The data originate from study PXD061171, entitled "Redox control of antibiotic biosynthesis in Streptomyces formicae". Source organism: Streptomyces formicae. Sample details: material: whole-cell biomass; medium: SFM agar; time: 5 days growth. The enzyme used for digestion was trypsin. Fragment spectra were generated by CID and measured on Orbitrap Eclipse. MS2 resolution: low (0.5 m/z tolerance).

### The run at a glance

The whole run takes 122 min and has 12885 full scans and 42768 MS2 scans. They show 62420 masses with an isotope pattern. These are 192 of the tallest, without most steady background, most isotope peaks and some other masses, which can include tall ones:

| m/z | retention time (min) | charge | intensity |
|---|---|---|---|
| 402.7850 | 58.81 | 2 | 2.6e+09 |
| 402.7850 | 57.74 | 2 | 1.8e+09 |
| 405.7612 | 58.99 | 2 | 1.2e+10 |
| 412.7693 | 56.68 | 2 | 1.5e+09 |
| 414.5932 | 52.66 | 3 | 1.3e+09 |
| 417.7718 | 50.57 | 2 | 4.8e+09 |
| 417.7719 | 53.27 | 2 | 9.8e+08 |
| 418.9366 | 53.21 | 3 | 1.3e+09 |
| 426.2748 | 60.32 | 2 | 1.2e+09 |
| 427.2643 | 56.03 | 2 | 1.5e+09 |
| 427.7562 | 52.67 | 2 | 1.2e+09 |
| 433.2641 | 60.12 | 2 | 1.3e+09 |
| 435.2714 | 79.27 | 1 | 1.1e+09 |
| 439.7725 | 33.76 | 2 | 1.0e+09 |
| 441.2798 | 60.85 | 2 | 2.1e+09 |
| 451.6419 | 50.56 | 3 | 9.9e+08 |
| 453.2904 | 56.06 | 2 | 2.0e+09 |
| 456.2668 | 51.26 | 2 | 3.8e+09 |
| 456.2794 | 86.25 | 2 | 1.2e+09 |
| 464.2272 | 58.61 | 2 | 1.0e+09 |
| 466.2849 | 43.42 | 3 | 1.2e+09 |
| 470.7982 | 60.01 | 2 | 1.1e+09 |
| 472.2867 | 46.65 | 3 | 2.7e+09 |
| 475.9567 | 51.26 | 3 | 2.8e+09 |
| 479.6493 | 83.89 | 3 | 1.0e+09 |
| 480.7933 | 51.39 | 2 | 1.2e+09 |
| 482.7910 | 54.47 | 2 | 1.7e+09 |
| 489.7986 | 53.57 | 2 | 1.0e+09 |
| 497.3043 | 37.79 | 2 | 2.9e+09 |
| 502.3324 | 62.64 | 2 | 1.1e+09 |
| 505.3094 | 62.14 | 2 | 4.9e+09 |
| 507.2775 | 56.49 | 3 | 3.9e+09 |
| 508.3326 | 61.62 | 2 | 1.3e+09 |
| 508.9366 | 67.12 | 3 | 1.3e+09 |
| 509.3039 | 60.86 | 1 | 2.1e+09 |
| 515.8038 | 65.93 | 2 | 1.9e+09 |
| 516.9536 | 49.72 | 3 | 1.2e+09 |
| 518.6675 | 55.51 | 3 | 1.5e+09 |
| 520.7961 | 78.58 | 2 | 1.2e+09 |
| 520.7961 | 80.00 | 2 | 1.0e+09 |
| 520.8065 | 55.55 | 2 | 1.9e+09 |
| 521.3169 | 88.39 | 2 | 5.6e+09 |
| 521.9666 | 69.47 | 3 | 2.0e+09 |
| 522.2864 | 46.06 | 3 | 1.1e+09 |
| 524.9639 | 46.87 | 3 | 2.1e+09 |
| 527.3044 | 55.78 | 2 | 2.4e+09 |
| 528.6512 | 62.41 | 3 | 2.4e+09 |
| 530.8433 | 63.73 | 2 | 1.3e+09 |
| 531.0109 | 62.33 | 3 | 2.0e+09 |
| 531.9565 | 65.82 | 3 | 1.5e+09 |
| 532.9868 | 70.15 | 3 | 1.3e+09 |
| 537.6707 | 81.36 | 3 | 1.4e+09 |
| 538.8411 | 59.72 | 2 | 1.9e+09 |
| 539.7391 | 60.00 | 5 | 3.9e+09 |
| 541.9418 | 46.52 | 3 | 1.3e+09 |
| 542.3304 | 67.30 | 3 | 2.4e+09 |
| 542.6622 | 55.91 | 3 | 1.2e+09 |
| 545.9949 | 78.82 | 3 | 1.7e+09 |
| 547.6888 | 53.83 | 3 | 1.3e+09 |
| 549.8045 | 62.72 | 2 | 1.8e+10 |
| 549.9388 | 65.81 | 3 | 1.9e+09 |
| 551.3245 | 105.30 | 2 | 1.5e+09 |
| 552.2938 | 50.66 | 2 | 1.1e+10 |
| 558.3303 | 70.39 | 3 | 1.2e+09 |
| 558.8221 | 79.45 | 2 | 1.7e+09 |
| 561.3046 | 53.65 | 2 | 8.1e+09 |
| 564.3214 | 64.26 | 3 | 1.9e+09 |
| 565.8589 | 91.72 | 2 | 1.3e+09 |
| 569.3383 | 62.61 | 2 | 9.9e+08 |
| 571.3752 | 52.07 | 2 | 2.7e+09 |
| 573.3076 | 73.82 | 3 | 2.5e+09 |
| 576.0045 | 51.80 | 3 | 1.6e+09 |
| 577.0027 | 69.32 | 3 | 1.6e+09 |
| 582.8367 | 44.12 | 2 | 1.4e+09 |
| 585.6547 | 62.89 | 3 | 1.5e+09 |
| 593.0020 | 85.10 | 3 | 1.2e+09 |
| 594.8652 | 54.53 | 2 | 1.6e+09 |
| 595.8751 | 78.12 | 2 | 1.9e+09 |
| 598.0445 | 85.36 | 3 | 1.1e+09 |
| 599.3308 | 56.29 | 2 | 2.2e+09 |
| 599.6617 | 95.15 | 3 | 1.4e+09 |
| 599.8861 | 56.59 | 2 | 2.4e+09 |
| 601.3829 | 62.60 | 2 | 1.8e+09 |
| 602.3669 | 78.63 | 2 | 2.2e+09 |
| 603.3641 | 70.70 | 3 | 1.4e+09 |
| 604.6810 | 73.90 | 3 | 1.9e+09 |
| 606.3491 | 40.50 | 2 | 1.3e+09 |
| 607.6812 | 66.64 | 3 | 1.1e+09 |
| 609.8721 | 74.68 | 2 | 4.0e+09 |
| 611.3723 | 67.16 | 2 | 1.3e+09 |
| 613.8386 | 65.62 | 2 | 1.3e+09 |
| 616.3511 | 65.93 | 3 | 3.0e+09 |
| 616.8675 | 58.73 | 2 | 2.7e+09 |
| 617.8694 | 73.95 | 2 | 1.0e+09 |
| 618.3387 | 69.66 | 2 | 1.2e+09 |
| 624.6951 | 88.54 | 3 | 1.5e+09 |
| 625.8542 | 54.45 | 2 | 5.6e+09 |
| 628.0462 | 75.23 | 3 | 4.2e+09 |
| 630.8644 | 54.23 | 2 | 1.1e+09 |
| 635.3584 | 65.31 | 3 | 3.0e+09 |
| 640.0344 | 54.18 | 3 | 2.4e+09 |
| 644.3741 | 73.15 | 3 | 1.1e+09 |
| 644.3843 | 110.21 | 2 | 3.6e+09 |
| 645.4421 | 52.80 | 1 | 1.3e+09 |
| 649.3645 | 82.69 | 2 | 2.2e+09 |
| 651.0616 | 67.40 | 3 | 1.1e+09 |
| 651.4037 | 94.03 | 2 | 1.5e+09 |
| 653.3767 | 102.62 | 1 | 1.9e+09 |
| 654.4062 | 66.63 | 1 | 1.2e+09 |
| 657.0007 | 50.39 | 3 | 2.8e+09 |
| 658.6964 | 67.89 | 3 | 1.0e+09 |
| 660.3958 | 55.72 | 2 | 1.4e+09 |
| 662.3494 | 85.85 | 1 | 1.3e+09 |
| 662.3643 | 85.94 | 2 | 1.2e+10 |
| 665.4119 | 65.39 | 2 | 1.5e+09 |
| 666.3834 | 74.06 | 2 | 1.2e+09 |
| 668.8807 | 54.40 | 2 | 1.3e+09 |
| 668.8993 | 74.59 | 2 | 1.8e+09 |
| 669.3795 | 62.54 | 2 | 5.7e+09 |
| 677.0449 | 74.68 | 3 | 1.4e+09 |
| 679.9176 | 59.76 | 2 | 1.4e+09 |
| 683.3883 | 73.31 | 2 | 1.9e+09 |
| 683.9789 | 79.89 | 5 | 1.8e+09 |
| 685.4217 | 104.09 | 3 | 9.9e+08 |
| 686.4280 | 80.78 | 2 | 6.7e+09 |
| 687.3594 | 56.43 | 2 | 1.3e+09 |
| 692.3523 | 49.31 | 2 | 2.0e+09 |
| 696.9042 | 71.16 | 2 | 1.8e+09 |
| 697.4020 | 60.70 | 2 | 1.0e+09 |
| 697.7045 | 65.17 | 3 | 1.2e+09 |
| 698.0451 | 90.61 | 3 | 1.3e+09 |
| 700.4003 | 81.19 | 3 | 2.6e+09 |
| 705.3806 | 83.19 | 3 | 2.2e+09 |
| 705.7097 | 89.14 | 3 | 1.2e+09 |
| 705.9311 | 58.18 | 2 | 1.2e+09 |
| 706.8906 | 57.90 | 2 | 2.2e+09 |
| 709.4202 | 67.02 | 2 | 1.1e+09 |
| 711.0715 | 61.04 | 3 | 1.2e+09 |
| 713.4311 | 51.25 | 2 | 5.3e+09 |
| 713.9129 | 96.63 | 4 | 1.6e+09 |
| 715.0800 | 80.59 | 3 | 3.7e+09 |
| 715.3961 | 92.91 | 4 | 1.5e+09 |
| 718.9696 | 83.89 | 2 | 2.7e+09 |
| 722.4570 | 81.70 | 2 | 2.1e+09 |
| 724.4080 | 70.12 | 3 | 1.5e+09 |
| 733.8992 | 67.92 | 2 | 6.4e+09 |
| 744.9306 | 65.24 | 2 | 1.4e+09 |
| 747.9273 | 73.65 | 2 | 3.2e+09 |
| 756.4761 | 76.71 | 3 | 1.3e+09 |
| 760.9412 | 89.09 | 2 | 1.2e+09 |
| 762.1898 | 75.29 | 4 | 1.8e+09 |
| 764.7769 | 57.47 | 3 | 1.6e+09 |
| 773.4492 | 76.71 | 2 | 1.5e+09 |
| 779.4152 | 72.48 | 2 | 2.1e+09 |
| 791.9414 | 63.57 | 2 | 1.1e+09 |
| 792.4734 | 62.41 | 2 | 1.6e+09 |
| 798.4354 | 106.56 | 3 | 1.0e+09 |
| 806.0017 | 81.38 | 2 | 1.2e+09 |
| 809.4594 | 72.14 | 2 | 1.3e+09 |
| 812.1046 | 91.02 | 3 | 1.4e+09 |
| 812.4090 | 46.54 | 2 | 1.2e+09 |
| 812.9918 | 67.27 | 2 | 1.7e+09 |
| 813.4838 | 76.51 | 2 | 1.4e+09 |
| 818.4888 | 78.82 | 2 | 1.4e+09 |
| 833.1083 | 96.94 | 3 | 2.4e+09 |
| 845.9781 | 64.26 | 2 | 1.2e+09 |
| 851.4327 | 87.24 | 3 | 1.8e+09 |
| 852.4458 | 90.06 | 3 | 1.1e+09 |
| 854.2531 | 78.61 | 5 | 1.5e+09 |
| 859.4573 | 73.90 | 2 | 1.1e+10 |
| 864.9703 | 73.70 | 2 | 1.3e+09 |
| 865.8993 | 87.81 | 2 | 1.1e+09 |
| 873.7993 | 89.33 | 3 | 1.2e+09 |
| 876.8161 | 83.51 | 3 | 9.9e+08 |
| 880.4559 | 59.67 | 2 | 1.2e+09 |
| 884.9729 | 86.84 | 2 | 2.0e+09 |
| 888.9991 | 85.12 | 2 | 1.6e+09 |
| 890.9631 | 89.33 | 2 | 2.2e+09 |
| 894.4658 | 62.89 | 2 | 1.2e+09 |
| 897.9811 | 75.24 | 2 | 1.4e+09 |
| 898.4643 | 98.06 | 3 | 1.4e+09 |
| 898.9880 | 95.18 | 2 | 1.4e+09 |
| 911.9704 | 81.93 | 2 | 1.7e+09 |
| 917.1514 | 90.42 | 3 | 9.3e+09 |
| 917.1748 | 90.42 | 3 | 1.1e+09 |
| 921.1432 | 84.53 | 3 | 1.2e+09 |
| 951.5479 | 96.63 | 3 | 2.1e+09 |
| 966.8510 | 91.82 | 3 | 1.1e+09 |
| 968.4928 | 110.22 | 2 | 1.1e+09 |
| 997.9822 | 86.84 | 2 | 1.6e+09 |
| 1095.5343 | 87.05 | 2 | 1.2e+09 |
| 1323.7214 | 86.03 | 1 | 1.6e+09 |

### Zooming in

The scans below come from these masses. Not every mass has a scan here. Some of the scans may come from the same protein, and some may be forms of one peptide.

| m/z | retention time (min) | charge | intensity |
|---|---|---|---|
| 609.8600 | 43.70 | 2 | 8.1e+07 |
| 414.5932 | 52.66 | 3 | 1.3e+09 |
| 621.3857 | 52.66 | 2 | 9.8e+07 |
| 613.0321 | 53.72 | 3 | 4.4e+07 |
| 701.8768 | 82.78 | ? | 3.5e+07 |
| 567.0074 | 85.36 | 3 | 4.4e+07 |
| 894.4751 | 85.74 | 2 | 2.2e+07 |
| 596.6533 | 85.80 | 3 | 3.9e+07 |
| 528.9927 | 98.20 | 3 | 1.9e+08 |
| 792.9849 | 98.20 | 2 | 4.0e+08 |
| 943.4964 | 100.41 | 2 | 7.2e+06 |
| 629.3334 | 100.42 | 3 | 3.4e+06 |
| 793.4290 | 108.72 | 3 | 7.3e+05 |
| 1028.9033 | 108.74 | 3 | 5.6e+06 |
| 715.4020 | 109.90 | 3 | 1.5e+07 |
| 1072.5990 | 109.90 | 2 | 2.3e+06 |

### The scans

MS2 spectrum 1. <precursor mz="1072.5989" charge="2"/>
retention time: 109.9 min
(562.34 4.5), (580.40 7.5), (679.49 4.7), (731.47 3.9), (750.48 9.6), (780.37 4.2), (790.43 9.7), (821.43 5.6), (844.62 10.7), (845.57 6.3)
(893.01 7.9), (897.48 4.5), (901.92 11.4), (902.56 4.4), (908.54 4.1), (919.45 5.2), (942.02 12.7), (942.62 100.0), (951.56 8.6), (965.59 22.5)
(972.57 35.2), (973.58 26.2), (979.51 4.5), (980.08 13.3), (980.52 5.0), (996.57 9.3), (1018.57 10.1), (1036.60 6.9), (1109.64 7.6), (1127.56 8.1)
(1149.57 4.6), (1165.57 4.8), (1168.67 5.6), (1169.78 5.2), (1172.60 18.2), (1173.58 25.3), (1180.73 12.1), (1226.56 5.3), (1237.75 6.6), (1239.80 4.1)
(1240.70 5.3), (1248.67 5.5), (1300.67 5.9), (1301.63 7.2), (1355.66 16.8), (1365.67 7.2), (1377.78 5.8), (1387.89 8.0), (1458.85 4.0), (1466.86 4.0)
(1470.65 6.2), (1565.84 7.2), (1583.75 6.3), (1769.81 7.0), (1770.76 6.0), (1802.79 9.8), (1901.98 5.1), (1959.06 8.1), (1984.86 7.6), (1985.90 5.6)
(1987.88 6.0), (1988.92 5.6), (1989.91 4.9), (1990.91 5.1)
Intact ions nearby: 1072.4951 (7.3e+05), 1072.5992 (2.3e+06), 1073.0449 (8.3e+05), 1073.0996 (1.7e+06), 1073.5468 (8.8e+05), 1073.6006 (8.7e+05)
Sequences that fit:
  [TMTpro]-LAELLGAPVAFAQDTVGPA - favoured, 75%
  none of these - outside chance, 25%
Protein: Phosphoglycerate kinase (pgk, A0A291Q5S5), if the peptide is right
Labelled peaks: 972.57: b7 | 973.58: b7 M+1 | 1172.60: y12 | 844.62: b5 | 845.57: b5 M+1 | 1300.67: y14 | 1168.67: b9 | 1226.56: y13-NH3 | 1169.78: b9 M+1 | 1239.80: b10 | 731.47: b4

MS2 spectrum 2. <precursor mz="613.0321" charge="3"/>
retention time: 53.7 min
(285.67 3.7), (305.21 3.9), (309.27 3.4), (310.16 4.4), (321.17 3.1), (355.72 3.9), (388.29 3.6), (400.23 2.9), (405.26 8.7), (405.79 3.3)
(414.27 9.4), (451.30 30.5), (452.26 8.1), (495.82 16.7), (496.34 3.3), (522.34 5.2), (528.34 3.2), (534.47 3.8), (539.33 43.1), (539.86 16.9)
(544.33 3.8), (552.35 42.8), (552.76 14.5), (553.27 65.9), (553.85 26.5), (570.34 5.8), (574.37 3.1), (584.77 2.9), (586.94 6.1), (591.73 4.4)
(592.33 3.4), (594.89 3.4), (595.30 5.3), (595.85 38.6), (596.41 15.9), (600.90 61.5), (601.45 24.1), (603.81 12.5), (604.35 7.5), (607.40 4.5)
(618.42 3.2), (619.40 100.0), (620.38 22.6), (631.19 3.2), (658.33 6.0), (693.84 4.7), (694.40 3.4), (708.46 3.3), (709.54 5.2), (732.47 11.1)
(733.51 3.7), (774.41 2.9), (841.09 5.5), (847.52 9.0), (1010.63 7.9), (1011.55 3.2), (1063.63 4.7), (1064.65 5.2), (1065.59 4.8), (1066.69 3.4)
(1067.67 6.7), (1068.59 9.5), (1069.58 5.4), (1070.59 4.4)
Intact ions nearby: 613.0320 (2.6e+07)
Sequences that fit:
  K[TMTpro]HASVYDLPAK[TMTpro] - uncertain, 50%
  [TMTpro]-KHASVYDLPAK[TMTpro] - uncertain, 45%
The fragments leave the site open.
Protein: Phosphoglycerate kinase (pgk, A0A291Q5S5)
Labelled peaks under the best match: 619.40: y3 | 553.27: b7++ | 600.90: b8-H2O++ | 552.35: b2-H2O | 451.30: y1 | 620.38: y3 M+1 | 495.82: b6++ | 732.47: y4 | 414.27: b5++ | 847.52: y5 | 405.26: a1 or b5-H2O++ | 452.26: y1 M+1 | 1010.63: y6 | 658.33: b9++ | 570.34: b2 | 522.34: y2 | 733.51: y4 M+1 | 285.67: b2++ | 1011.55: y6 M+1 | 321.17: b3++

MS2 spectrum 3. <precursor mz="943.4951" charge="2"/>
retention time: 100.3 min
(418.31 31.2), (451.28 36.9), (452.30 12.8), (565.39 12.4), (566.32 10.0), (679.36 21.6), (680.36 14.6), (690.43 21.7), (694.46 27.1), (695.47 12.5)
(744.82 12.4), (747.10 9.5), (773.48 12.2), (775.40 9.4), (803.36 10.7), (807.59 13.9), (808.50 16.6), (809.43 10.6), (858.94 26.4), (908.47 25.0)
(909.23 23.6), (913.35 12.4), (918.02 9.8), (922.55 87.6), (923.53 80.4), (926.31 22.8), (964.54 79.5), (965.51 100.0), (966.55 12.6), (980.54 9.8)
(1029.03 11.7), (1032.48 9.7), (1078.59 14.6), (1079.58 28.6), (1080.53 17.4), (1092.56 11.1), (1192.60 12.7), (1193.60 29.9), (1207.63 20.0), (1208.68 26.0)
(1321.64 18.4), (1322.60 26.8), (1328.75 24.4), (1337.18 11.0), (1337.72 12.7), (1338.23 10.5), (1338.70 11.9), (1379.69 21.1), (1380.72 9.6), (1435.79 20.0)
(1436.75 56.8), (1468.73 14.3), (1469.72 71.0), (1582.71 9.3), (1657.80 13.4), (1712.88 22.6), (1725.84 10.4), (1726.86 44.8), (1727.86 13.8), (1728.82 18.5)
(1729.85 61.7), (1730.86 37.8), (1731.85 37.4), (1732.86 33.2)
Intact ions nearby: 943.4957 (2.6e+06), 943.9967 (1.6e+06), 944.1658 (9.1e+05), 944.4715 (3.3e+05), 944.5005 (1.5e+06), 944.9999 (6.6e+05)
Sequences that fit:
  [TMTpro]-LFELDGVELDFER - secure, 99%
Protein: ATP-dependent Clp protease ATP-binding subunit ClpX (clpX, A0A291Q880)
Labelled peaks: 922.55: b5 | 964.54: y8 | 451.28: y3 | 418.31: b1 | 1079.58: y9 | 694.46: b3 | 679.36: y5 | 1435.79: b10 | 1207.63: b8 | 1321.64: y11 | 1080.53: y9 M+1 | 808.50: y6 | 1078.59: b7 | 1468.73: y12 | 807.59: b4 | 452.30: y3 M+1 | 1192.60: y10 | 695.47: b3 M+1 | 565.39: b2 | 809.43: y6 M+1 | 566.32: y4

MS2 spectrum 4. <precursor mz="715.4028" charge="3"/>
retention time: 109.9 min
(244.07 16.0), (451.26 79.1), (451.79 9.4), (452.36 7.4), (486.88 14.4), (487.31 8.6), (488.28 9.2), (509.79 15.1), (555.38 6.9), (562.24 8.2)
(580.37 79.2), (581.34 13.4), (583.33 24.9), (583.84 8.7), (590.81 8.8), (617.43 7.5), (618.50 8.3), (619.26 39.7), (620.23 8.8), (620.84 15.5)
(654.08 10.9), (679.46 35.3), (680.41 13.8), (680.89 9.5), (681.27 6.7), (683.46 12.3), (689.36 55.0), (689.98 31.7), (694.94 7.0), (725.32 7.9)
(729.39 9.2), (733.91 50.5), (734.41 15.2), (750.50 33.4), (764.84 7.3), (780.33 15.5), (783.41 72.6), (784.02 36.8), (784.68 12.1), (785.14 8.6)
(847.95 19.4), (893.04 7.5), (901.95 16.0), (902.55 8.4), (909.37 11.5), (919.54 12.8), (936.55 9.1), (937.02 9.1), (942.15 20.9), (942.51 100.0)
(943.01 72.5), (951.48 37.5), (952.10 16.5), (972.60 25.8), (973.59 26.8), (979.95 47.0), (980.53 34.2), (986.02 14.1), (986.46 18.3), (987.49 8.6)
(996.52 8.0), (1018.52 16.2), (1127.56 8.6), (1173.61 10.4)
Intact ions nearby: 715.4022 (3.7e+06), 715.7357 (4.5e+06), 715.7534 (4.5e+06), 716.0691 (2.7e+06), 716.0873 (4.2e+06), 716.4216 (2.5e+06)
Sequences that fit:
  [TMTpro]-LAELLGAPVAFAQDTVGPA - uncertain, 60%
  none of these - uncertain, 40%
Protein: Phosphoglycerate kinase (pgk, A0A291Q5S5), if the peptide is right
Labelled peaks: 979.95: b17++ | 951.48: b16++ | 972.60: b7 | 942.15: b16-H2O++ | 244.07: y3 | 620.84: b10++ | 784.68: b13-H2O++ | 729.39: b12++ | 618.50: b3

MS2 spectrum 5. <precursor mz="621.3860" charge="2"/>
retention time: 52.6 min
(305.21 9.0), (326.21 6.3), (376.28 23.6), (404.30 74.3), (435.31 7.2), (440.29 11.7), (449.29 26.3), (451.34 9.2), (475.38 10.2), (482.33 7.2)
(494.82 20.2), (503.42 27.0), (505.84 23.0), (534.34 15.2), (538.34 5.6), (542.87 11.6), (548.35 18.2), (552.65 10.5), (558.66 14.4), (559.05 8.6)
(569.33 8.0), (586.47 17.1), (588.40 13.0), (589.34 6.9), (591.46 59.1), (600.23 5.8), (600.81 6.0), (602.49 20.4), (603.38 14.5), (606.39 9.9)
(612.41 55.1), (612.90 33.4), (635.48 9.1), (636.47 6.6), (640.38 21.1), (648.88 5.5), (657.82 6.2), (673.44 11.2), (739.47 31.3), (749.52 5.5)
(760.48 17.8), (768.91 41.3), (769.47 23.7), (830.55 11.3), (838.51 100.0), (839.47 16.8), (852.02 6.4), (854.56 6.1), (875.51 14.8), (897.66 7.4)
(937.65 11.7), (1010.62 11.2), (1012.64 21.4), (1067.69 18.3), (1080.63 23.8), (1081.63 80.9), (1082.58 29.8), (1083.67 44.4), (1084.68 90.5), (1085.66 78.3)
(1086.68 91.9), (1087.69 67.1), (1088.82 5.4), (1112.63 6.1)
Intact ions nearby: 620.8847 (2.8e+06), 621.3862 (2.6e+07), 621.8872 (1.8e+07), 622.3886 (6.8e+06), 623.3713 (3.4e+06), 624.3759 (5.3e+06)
Sequences that fit:
  [TMTpro]-VVVASHLGR - secure, 99%
Protein: Phosphoglycerate kinase (pgk, A0A291Q5S5)
Labelled peaks: 838.51: y8 | 404.30: b1 | 612.41: precursor-H2O++ | 739.47: y7 | 503.42: b2 | 449.29: b6++ | 376.28: a1 | 505.84: b7++ | 640.38: y6 | 602.49: b3 | 1067.69: b8 | 760.48: b5 | 839.47: y8 M+1 | 534.34: b8++ | 1010.62: b7 | 673.44: b4 | 475.38: a2 | 569.33: y5 | 897.66: b6 | 482.33: y4

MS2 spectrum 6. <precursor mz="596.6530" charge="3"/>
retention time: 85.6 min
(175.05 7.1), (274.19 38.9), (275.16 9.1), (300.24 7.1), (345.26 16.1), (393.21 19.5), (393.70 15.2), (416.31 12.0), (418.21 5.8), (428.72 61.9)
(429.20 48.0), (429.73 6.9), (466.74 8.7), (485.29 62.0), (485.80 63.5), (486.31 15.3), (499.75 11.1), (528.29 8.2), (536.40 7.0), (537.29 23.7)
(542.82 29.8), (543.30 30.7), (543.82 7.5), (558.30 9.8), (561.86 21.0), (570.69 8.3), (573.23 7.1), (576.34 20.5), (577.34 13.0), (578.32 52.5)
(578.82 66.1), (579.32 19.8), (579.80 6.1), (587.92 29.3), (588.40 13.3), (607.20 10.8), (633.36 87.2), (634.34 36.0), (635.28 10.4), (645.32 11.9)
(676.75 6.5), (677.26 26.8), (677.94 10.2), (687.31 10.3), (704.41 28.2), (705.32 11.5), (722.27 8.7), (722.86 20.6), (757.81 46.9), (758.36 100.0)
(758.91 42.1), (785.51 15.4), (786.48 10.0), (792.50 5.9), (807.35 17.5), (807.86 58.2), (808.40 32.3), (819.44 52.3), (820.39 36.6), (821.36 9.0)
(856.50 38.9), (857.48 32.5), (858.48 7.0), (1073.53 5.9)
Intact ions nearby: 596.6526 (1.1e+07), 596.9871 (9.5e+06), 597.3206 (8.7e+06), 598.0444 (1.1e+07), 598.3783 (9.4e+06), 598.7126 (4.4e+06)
Sequences that fit:
  [TMTpro]-YVFAAIDAGC[Carbamidomethyl]AAVR - secure, 99%
Protein: 4-hydroxy-3-methylbut-2-en-1-yl diphosphate synthase (flavodoxin) (ispG, A0A291QKR2)
Labelled peaks: 758.36: b12++ | 633.36: y6 | 578.82: b8++ | 807.86: b13++ | 819.44: y8 | 274.19: y2 | 856.50: b5 | 634.34: y6 M+1 | 543.30: b7++ | 704.41: y7 | 722.86: b11++ | 576.34: y5 | 345.26: y3 | 785.51: b4 | 416.31: y4 | 705.32: y7 M+1 | 607.20: b9++ | 687.31: b10++ or y7-NH3 | 677.94: b10-H2O++ | 786.48: b4 M+1 | 558.30: y5-H2O | 466.74: y9++ | 175.05: y1

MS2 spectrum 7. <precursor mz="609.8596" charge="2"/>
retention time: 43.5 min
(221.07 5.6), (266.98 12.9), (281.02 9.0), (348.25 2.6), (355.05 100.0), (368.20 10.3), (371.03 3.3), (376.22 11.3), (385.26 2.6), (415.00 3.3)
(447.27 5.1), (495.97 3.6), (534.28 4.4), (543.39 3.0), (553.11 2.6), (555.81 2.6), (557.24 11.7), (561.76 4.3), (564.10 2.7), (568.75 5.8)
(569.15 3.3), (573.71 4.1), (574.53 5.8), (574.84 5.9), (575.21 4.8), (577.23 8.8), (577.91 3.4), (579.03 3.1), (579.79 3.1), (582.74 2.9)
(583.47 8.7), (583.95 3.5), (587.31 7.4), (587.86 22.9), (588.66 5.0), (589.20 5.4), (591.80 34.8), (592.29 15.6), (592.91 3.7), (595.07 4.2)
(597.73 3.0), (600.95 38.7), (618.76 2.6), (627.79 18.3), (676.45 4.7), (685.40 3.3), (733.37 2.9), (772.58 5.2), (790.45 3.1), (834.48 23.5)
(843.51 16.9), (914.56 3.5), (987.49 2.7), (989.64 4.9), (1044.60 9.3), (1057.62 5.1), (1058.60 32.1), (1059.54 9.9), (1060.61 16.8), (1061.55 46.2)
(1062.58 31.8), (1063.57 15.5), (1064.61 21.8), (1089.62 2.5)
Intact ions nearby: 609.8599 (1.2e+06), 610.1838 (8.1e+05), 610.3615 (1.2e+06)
Sequences that fit:
  [TMTpro]-AASAAGTPIR - secure, 99%
Protein: 4-hydroxy-3-methylbut-2-en-1-yl diphosphate synthase (flavodoxin) (ispG, A0A291QKR2)
Labelled peaks: 600.95: precursor-H2O++ | 834.48: b7 | 843.51: y9 | 376.22: b1 | 368.20: y3-NH3 | 1044.60: b9 | 577.23: a4 | 587.31: b4-H2O | 772.58: y8 | 447.27: b2 | 676.45: b5 | 534.28: b3 | 685.40: y7 | 543.39: y5 | 733.37: b6 | 385.26: y3 | 348.25: a1

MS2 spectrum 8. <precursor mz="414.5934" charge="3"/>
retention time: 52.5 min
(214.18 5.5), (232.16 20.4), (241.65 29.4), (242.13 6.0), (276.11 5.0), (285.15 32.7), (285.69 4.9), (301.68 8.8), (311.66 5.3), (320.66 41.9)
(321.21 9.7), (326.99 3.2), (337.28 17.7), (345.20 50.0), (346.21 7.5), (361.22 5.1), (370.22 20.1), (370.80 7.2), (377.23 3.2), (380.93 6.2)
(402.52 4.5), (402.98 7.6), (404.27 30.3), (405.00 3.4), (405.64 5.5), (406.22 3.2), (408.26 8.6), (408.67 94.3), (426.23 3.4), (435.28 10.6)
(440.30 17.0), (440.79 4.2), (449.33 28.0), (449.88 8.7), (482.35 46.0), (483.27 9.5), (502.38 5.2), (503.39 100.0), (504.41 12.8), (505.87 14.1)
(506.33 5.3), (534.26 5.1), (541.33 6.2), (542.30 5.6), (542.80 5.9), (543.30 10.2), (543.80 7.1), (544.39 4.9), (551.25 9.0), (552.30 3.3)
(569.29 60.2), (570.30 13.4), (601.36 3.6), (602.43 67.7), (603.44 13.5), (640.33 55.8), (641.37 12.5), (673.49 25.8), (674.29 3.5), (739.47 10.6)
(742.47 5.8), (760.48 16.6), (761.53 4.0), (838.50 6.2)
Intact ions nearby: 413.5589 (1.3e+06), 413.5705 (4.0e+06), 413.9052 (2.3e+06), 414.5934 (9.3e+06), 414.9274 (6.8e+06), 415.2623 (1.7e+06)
Same neutral mass as scan 5, at another charge and at about the same time. Recurring here: that scan's b5, b6++, b7++, y4, y5, y6, y7 and y8.
Sequences that fit:
  [TMTpro]-VVVASHLGR - secure, 99%
Protein: Phosphoglycerate kinase (pgk, A0A291Q5S5)
Labelled peaks: 503.39: b2 | 408.67: precursor-H2O+++ | 602.43: b3 | 569.29: y5 | 640.33: y6 | 345.20: y3 | 482.35: y4 | 320.66: y6++ | 285.15: y5++ | 404.27: b1 | 241.65: y4++ | 449.33: b6++ | 673.49: b4 | 232.16: y2 | 370.22: y7++ | 337.28: b4++ | 440.30: b6-H2O++ | 760.48: b5 | 505.87: b7++ | 603.44: b3 M+1 | 570.30: y5 M+1 | 504.41: b2 M+1 | 641.37: y6 M+1 | 739.47: y7 | 483.27: y4 M+1 | 301.68: b3++ | 380.93: b5++ | 838.50: y8 | 742.47: b5-H2O | 761.53: b5 M+1 | 674.29: b4 M+1

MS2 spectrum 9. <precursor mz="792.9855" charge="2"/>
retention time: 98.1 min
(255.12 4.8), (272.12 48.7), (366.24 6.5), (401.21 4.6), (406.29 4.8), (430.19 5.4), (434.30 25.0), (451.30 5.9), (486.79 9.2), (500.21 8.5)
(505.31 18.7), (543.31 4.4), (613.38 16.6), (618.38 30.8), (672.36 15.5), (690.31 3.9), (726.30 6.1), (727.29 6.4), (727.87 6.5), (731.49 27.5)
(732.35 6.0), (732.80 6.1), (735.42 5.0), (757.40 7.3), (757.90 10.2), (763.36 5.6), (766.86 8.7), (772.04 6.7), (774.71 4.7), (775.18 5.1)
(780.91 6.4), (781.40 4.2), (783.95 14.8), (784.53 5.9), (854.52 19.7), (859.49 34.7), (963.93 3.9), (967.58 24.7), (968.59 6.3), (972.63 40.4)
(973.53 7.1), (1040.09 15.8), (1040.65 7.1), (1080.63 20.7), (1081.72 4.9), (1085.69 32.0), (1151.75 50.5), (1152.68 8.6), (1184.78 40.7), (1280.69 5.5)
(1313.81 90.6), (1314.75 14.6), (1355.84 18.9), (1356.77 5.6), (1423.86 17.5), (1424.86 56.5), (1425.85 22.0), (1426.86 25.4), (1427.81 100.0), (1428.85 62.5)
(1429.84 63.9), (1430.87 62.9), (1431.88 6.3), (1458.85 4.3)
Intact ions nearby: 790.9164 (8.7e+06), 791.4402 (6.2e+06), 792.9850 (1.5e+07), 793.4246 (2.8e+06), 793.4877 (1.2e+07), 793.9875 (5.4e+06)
Sequences that fit:
  [TMTpro]-EALLQILVEPR - secure, 99%
Protein: ATP-dependent Clp protease ATP-binding subunit ClpX (clpX, A0A291Q880)
Labelled peaks: 1313.81: b9 | 1151.75: y10 | 272.12: y2 | 1184.78: b8 | 972.63: b6 | 859.49: b5 | 1085.69: b7 | 618.38: b3 | 731.49: b4 | 434.30: b1 | 967.58: y8 | 1080.63: y9 | 854.52: y7 | 505.31: b2 | 613.38: y5 | 783.95: precursor-H2O++ | 1314.75: b9 M+1 | 1152.68: y10 M+1 | 500.21: y4 | 973.53: b6 M+1 | 968.59: y8 M+1 | 732.35: b4 M+1 | 1081.72: y9 M+1 | 255.12: y2-NH3 | 406.29: a1 | 401.21: y3

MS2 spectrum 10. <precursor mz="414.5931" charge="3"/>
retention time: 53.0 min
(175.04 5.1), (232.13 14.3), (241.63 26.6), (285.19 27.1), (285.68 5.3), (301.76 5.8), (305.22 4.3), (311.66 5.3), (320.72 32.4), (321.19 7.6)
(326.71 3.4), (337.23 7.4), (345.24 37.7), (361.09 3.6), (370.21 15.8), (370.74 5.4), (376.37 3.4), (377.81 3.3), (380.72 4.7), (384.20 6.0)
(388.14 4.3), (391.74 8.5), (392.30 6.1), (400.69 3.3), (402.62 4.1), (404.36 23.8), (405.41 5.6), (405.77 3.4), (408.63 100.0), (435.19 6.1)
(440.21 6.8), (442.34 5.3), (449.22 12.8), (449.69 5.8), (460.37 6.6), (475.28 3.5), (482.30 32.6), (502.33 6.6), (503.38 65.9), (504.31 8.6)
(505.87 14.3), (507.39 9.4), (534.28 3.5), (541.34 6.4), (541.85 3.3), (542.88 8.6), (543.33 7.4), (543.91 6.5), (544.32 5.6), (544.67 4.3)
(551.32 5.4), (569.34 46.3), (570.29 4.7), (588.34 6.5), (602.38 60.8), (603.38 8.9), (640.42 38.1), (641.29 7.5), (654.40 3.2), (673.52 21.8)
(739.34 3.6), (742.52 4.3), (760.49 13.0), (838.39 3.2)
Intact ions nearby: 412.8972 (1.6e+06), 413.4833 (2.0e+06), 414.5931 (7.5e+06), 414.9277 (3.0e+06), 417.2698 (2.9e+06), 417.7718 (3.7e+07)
The same neutral mass as scan 5, at another charge and at about the same time. The peaks in common include scan 5's b4, b5, b6++, b7++, y4, y5, y6 and y7.
Sequences that fit:
  [TMTpro]-VVVASHLGR - secure, 99%
Protein: Phosphoglycerate kinase (pgk, A0A291Q5S5)
Labelled peaks: 408.63: precursor-H2O+++ | 503.38: b2 | 602.38: b3 | 569.34: y5 | 640.42: y6 | 345.24: y3 | 482.30: y4 | 320.72: y6++ | 285.19: y5++ | 241.63: y4++ | 404.36: b1 | 673.52: b4 | 370.21: y7++ | 232.13: y2 | 505.87: b7++ | 760.49: b5 | 449.22: b6++ | 603.38: b3 M+1 | 504.31: b2 M+1 | 641.29: y6 M+1 | 337.23: b4++ | 405.41: b1 M+1 | 175.04: y1 | 380.72: b5++ | 570.29: y5 M+1 | 742.52: b5-H2O | 739.34: y7 | 376.37: a1

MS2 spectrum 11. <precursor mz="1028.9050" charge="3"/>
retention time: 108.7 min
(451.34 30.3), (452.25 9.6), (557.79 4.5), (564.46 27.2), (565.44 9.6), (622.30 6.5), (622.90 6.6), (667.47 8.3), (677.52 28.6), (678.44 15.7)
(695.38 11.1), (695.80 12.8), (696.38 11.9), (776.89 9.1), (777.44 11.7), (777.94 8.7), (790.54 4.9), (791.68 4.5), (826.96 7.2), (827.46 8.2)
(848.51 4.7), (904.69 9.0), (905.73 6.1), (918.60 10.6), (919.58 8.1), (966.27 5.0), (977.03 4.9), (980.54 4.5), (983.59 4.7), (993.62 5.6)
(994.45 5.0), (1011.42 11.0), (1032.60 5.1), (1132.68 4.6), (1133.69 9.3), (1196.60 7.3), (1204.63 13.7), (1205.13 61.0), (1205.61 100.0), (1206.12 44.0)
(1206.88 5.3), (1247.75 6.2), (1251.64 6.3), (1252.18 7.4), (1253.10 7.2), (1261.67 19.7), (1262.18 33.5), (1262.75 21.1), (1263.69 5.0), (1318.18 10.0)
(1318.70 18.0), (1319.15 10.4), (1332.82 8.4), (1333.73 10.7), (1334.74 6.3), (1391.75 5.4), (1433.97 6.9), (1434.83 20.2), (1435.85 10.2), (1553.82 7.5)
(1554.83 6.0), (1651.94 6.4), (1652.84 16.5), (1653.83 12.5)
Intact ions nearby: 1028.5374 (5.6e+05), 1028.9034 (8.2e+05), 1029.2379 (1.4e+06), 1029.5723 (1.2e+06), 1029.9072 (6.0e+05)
Sequences that fit:
  [TMTpro]-AIADATALTEAGYVGEDVENILLK[TMTpro] - secure, 99%
Protein: ATP-dependent Clp protease ATP-binding subunit ClpX (clpX, A0A291Q880)
Labelled peaks: 1205.61: y20++ | 451.34: y1 | 677.52: y3 | 564.46: y2 | 678.44: y3 M+1 | 1204.63: b21++ | 695.80: b12++ | 918.60: b7 | 1318.18: b23++ | 452.25: y1 M+1 | 565.44: y2 M+1 | 776.89: b13++ | 904.69: y5 | 1332.82: b11 | 1252.18: b22-H2O++ | 1433.97: y10 | 1651.94: b14 | 1247.75: y8 | 905.73: y5 M+1 | 790.54: y4 | 848.51: y12++

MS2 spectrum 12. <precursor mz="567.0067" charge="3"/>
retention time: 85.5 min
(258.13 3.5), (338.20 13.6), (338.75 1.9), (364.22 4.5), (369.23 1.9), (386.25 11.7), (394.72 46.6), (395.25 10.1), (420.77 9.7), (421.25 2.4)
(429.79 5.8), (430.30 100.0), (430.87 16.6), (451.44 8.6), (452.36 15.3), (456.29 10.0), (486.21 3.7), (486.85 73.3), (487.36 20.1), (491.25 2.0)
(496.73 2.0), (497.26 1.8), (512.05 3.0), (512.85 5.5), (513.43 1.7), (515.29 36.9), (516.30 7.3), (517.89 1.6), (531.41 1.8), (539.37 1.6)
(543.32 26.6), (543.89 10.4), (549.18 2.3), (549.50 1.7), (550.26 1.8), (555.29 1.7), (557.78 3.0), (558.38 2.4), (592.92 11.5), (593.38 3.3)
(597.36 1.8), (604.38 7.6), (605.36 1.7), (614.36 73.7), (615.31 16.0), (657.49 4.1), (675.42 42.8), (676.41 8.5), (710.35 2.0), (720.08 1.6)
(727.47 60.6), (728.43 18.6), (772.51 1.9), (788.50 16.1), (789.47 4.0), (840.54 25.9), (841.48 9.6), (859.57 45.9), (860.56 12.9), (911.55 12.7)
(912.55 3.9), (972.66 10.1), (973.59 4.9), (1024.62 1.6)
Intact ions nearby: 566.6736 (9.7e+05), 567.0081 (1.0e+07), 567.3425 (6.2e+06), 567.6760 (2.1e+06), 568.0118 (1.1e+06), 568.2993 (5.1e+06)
Against scan 9, this peptide measures about 114.04 Da heavier. Recurring here: scan 9's b5 and b6. Moved by the same mass: that scan's y2 to 386.25 (y3 here), y3 to 515.29 (y4 here), y4 to 614.36 (y5 here), y5 to 727.47 (y6 here).
Sequences that fit:
  [TMTpro]-EALLQILVEPRN - probable, 90%
Protein: ATP-dependent Clp protease ATP-binding subunit ClpX (clpX, A0A291Q880)
Labelled peaks: 430.30: b5++ | 614.36: y5 | 486.85: b6++ | 727.47: y6 | 859.57: b5 | 515.29: y4 | 543.32: b7++ | 840.54: y7 | 728.43: y6 M+1 | 615.31: y5 M+1 | 860.56: b5 M+1 | 386.25: y3 | 592.92: b8++ | 972.66: b6 | 420.77: y7++ | 841.48: y7 M+1 | 516.30: y4 M+1 | 973.59: b6 M+1 | 364.22: y6++ | 657.49: b9++ | 258.13: y4++

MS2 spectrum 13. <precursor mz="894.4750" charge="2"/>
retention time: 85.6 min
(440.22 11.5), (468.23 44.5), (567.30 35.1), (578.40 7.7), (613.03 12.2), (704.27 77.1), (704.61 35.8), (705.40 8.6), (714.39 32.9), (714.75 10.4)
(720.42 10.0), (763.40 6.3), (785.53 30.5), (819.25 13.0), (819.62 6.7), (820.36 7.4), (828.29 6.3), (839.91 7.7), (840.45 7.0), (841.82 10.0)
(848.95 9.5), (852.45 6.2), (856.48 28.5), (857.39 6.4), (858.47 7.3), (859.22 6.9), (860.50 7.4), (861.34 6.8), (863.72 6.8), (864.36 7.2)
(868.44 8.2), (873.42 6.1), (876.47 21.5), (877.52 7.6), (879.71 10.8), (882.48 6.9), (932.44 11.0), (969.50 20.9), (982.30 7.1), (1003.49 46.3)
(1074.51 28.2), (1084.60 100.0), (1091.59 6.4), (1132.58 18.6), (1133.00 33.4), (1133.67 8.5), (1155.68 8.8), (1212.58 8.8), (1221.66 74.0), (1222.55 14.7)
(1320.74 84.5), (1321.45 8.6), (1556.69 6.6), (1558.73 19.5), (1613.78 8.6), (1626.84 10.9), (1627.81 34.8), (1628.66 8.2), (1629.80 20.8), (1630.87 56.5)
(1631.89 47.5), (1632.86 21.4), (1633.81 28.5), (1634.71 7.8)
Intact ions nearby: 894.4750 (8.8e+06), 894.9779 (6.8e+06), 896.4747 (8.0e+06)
Same neutral mass as scan 6, at another charge and at about the same time. The peaks in common include scan 6's b4, b5, y7 and y8.
Sequences that fit:
  [TMTpro]-YVFAAIDAGC[Carbamidomethyl]AAVR - secure, 99%
Protein: 4-hydroxy-3-methylbut-2-en-1-yl diphosphate synthase (flavodoxin) (ispG, A0A291QKR2)
Labelled peaks: 1084.60: b7 | 1320.74: y13 | 704.27: y7 | 1221.66: y12 | 1003.49: y10 | 468.23: b1 | 567.30: b2 | 714.39: b3 | 785.53: b4 | 856.48: b5 | 1074.51: y11 | 969.50: b6 | 1222.55: y12 M+1 | 819.25: y8 | 440.22: a1 | 932.44: y9 | 1212.58: b9 | 1155.68: b8 | 1613.78: b13 | 857.39: b5 M+1

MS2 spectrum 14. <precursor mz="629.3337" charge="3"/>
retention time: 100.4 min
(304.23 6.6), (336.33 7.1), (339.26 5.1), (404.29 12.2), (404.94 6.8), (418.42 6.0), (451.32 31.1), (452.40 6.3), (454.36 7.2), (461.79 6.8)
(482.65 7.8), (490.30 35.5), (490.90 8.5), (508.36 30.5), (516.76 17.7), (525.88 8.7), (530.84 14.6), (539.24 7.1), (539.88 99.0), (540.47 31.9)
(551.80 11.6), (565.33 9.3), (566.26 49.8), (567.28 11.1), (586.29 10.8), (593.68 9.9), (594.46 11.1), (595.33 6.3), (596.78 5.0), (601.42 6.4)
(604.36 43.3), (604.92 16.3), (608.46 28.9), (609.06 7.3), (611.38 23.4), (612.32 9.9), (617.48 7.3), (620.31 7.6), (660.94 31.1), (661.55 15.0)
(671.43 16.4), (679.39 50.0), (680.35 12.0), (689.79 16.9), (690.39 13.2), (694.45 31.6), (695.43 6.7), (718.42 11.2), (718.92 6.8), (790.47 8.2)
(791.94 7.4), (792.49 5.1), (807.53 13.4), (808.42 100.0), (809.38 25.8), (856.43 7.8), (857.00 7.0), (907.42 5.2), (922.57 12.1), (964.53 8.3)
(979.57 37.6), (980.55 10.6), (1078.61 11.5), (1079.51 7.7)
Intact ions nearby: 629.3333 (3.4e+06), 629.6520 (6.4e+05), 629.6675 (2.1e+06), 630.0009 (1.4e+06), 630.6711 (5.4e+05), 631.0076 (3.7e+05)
The same neutral mass as scan 3, at another charge and at about the same time. Shared peaks include that scan's b4, b5, b7, y3, y4, y5, y6 and y8.
Sequences that fit:
  [TMTpro]-LFELDGVELDFER - secure, 99%
Protein: ATP-dependent Clp protease ATP-binding subunit ClpX (clpX, A0A291Q880)
Labelled peaks: 808.42: y6 | 539.88: b7++ | 679.39: y5 | 566.26: y4 | 604.36: b8++ | 979.57: b6 | 490.30: b6++ | 540.47: y9++ | 694.45: b3 | 451.32: y3 | 660.94: b9++ | 809.38: y6 M+1 | 661.55: y11++ | 530.84: b7-H2O++ | 807.53: b4 | 922.57: b5 | 680.35: y5 M+1 | 1078.61: b7 | 718.42: b10++ | 567.28: y4 M+1 | 980.55: b6 M+1 | 565.33: b2 | 964.53: y8 | 856.43: b12++ | 791.94: b11++ | 454.36: y7++ | 404.94: y6++ | 695.43: b3 M+1 | 304.23: y2 | 452.40: y3 M+1 | 418.42: b1 | 907.42: y7 | 596.78: y10++

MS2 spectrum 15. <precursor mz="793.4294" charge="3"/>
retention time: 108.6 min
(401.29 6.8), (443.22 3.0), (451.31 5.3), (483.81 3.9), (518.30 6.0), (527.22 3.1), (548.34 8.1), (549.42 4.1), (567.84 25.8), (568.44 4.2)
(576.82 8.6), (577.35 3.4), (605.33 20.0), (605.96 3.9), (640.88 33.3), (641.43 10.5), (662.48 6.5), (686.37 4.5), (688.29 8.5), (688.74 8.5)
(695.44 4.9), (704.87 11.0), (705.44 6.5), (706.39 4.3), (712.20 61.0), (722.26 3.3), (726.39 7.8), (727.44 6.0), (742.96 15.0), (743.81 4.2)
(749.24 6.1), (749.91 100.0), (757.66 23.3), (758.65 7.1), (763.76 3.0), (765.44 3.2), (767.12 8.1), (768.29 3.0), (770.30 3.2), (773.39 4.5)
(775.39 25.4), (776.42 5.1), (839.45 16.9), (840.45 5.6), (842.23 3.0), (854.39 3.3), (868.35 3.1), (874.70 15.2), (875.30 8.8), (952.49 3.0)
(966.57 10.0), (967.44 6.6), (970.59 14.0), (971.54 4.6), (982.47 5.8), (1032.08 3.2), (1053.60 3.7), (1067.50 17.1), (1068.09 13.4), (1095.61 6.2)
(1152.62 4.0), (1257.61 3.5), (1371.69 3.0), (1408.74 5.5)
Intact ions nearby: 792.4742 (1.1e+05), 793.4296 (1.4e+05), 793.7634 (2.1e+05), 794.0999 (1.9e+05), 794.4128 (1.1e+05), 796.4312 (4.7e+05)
Sequences that fit:
  [TMTpro]-AQYWLSVGAQPTEPVMAIL - uncertain, 60%
  none of these - uncertain, 40%
Protein: Small ribosomal subunit protein bS16 (rpsP, A0A291QH74), if the peptide is right
Labelled peaks: 640.88: b9++ | 1067.50: b17++ | 970.59: y9 | 704.87: b10++ | 966.57: b5 or b15++ | 1408.74: b10 | 971.54: y9 M+1 | 1152.62: b7 | 1053.60: b6 | 1032.08: b16++

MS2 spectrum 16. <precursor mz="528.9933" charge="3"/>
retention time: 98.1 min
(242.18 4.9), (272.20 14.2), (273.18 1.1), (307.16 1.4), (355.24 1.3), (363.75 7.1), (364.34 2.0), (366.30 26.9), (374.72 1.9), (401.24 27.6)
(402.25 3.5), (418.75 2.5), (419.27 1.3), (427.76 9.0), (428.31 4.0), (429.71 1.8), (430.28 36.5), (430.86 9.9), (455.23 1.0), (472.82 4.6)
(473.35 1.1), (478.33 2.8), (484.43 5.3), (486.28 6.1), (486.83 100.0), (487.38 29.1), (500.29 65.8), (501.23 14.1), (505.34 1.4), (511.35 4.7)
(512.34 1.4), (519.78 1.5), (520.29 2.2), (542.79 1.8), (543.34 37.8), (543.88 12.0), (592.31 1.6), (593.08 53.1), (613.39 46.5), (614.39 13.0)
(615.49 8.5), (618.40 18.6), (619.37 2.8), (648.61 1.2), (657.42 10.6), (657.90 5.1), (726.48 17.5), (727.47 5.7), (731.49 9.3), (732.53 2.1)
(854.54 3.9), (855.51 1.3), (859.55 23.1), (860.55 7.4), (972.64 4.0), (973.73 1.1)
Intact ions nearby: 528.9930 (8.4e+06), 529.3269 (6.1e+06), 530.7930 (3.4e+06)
Same neutral mass as scan 9, in a different charge state and at about the same time. Recurring here: that scan's b4, b5, b6, y2, y3, y4, y5 and y7.
Sequences that fit:
  [TMTpro]-EALLQILVEPR - secure, 99%
Protein: ATP-dependent Clp protease ATP-binding subunit ClpX (clpX, A0A291Q880)
Labelled peaks: 486.83: b6++ | 500.29: y4 | 593.08: b8++ | 613.39: y5 | 543.34: b7++ | 430.28: b5++ | 401.24: y3 | 366.30: b4++ | 859.55: b5 | 618.40: b3 | 726.48: y6 | 272.20: y2 | 501.23: y4 M+1 | 614.39: y5 M+1 | 657.42: b9++ | 731.49: b4 | 427.76: y7++ | 860.55: b5 M+1 | 363.75: y6++ | 727.47: y6 M+1 | 484.43: y8++ | 972.64: b6 | 854.54: y7 | 402.25: y3 M+1 | 619.37: b3 M+1 | 418.75: y7-H2O++ | 732.53: b4 M+1 | 505.34: b2 | 855.51: y7 M+1 | 973.73: b6 M+1

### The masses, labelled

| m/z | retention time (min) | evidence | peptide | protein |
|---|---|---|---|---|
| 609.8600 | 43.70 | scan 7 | [TMTpro]-AASAAGTPIR | ispG |
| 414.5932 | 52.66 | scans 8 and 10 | [TMTpro]-VVVASHLGR | pgk |
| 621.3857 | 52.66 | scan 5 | [TMTpro]-VVVASHLGR | pgk |
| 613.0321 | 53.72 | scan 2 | K[TMTpro]HASVYDLPAK[TMTpro] (site uncertain) | pgk |
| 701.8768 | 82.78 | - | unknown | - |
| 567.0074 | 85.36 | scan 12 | [TMTpro]-EALLQILVEPRN | clpX |
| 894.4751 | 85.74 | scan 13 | [TMTpro]-YVFAAIDAGC[Carbamidomethyl]AAVR | ispG |
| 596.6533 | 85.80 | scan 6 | [TMTpro]-YVFAAIDAGC[Carbamidomethyl]AAVR | ispG |
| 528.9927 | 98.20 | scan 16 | [TMTpro]-EALLQILVEPR | clpX |
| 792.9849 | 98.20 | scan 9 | [TMTpro]-EALLQILVEPR | clpX |
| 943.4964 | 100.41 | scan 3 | [TMTpro]-LFELDGVELDFER | clpX |
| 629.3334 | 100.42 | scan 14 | [TMTpro]-LFELDGVELDFER | clpX |
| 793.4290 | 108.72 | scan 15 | [TMTpro]-AQYWLSVGAQPTEPVMAIL (uncertain) | rpsP, if the peptide is right |
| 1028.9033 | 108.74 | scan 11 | [TMTpro]-AIADATALTEAGYVGEDVENILLK[TMTpro] | clpX |
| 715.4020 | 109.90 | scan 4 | [TMTpro]-LAELLGAPVAFAQDTVGPA (uncertain) | pgk, if the peptide is right |
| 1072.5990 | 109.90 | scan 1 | [TMTpro]-LAELLGAPVAFAQDTVGPA (uncertain) | pgk, if the peptide is right |

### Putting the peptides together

- Scans 2, 5, 8 and 10: 2 peptides of Phosphoglycerate kinase (pgk, A0A291Q5S5). These scans cover residues 55-63 and 157-167 of its 403 residues. Scans 1 and 4 may belong here too.
- Scans 3, 9, 11, 12, 14 and 16: 4 peptides of ATP-dependent Clp protease ATP-binding subunit ClpX (clpX, A0A291Q880). These scans cover residues 144-167, 321-332 and 341-353 of its 428 residues.
- Scans 6, 7 and 13: 2 peptides of 4-hydroxy-3-methylbut-2-en-1-yl diphosphate synthase (flavodoxin) (ispG, A0A291QKR2). These scans cover residues 106-119 and 138-147 of its 388 residues.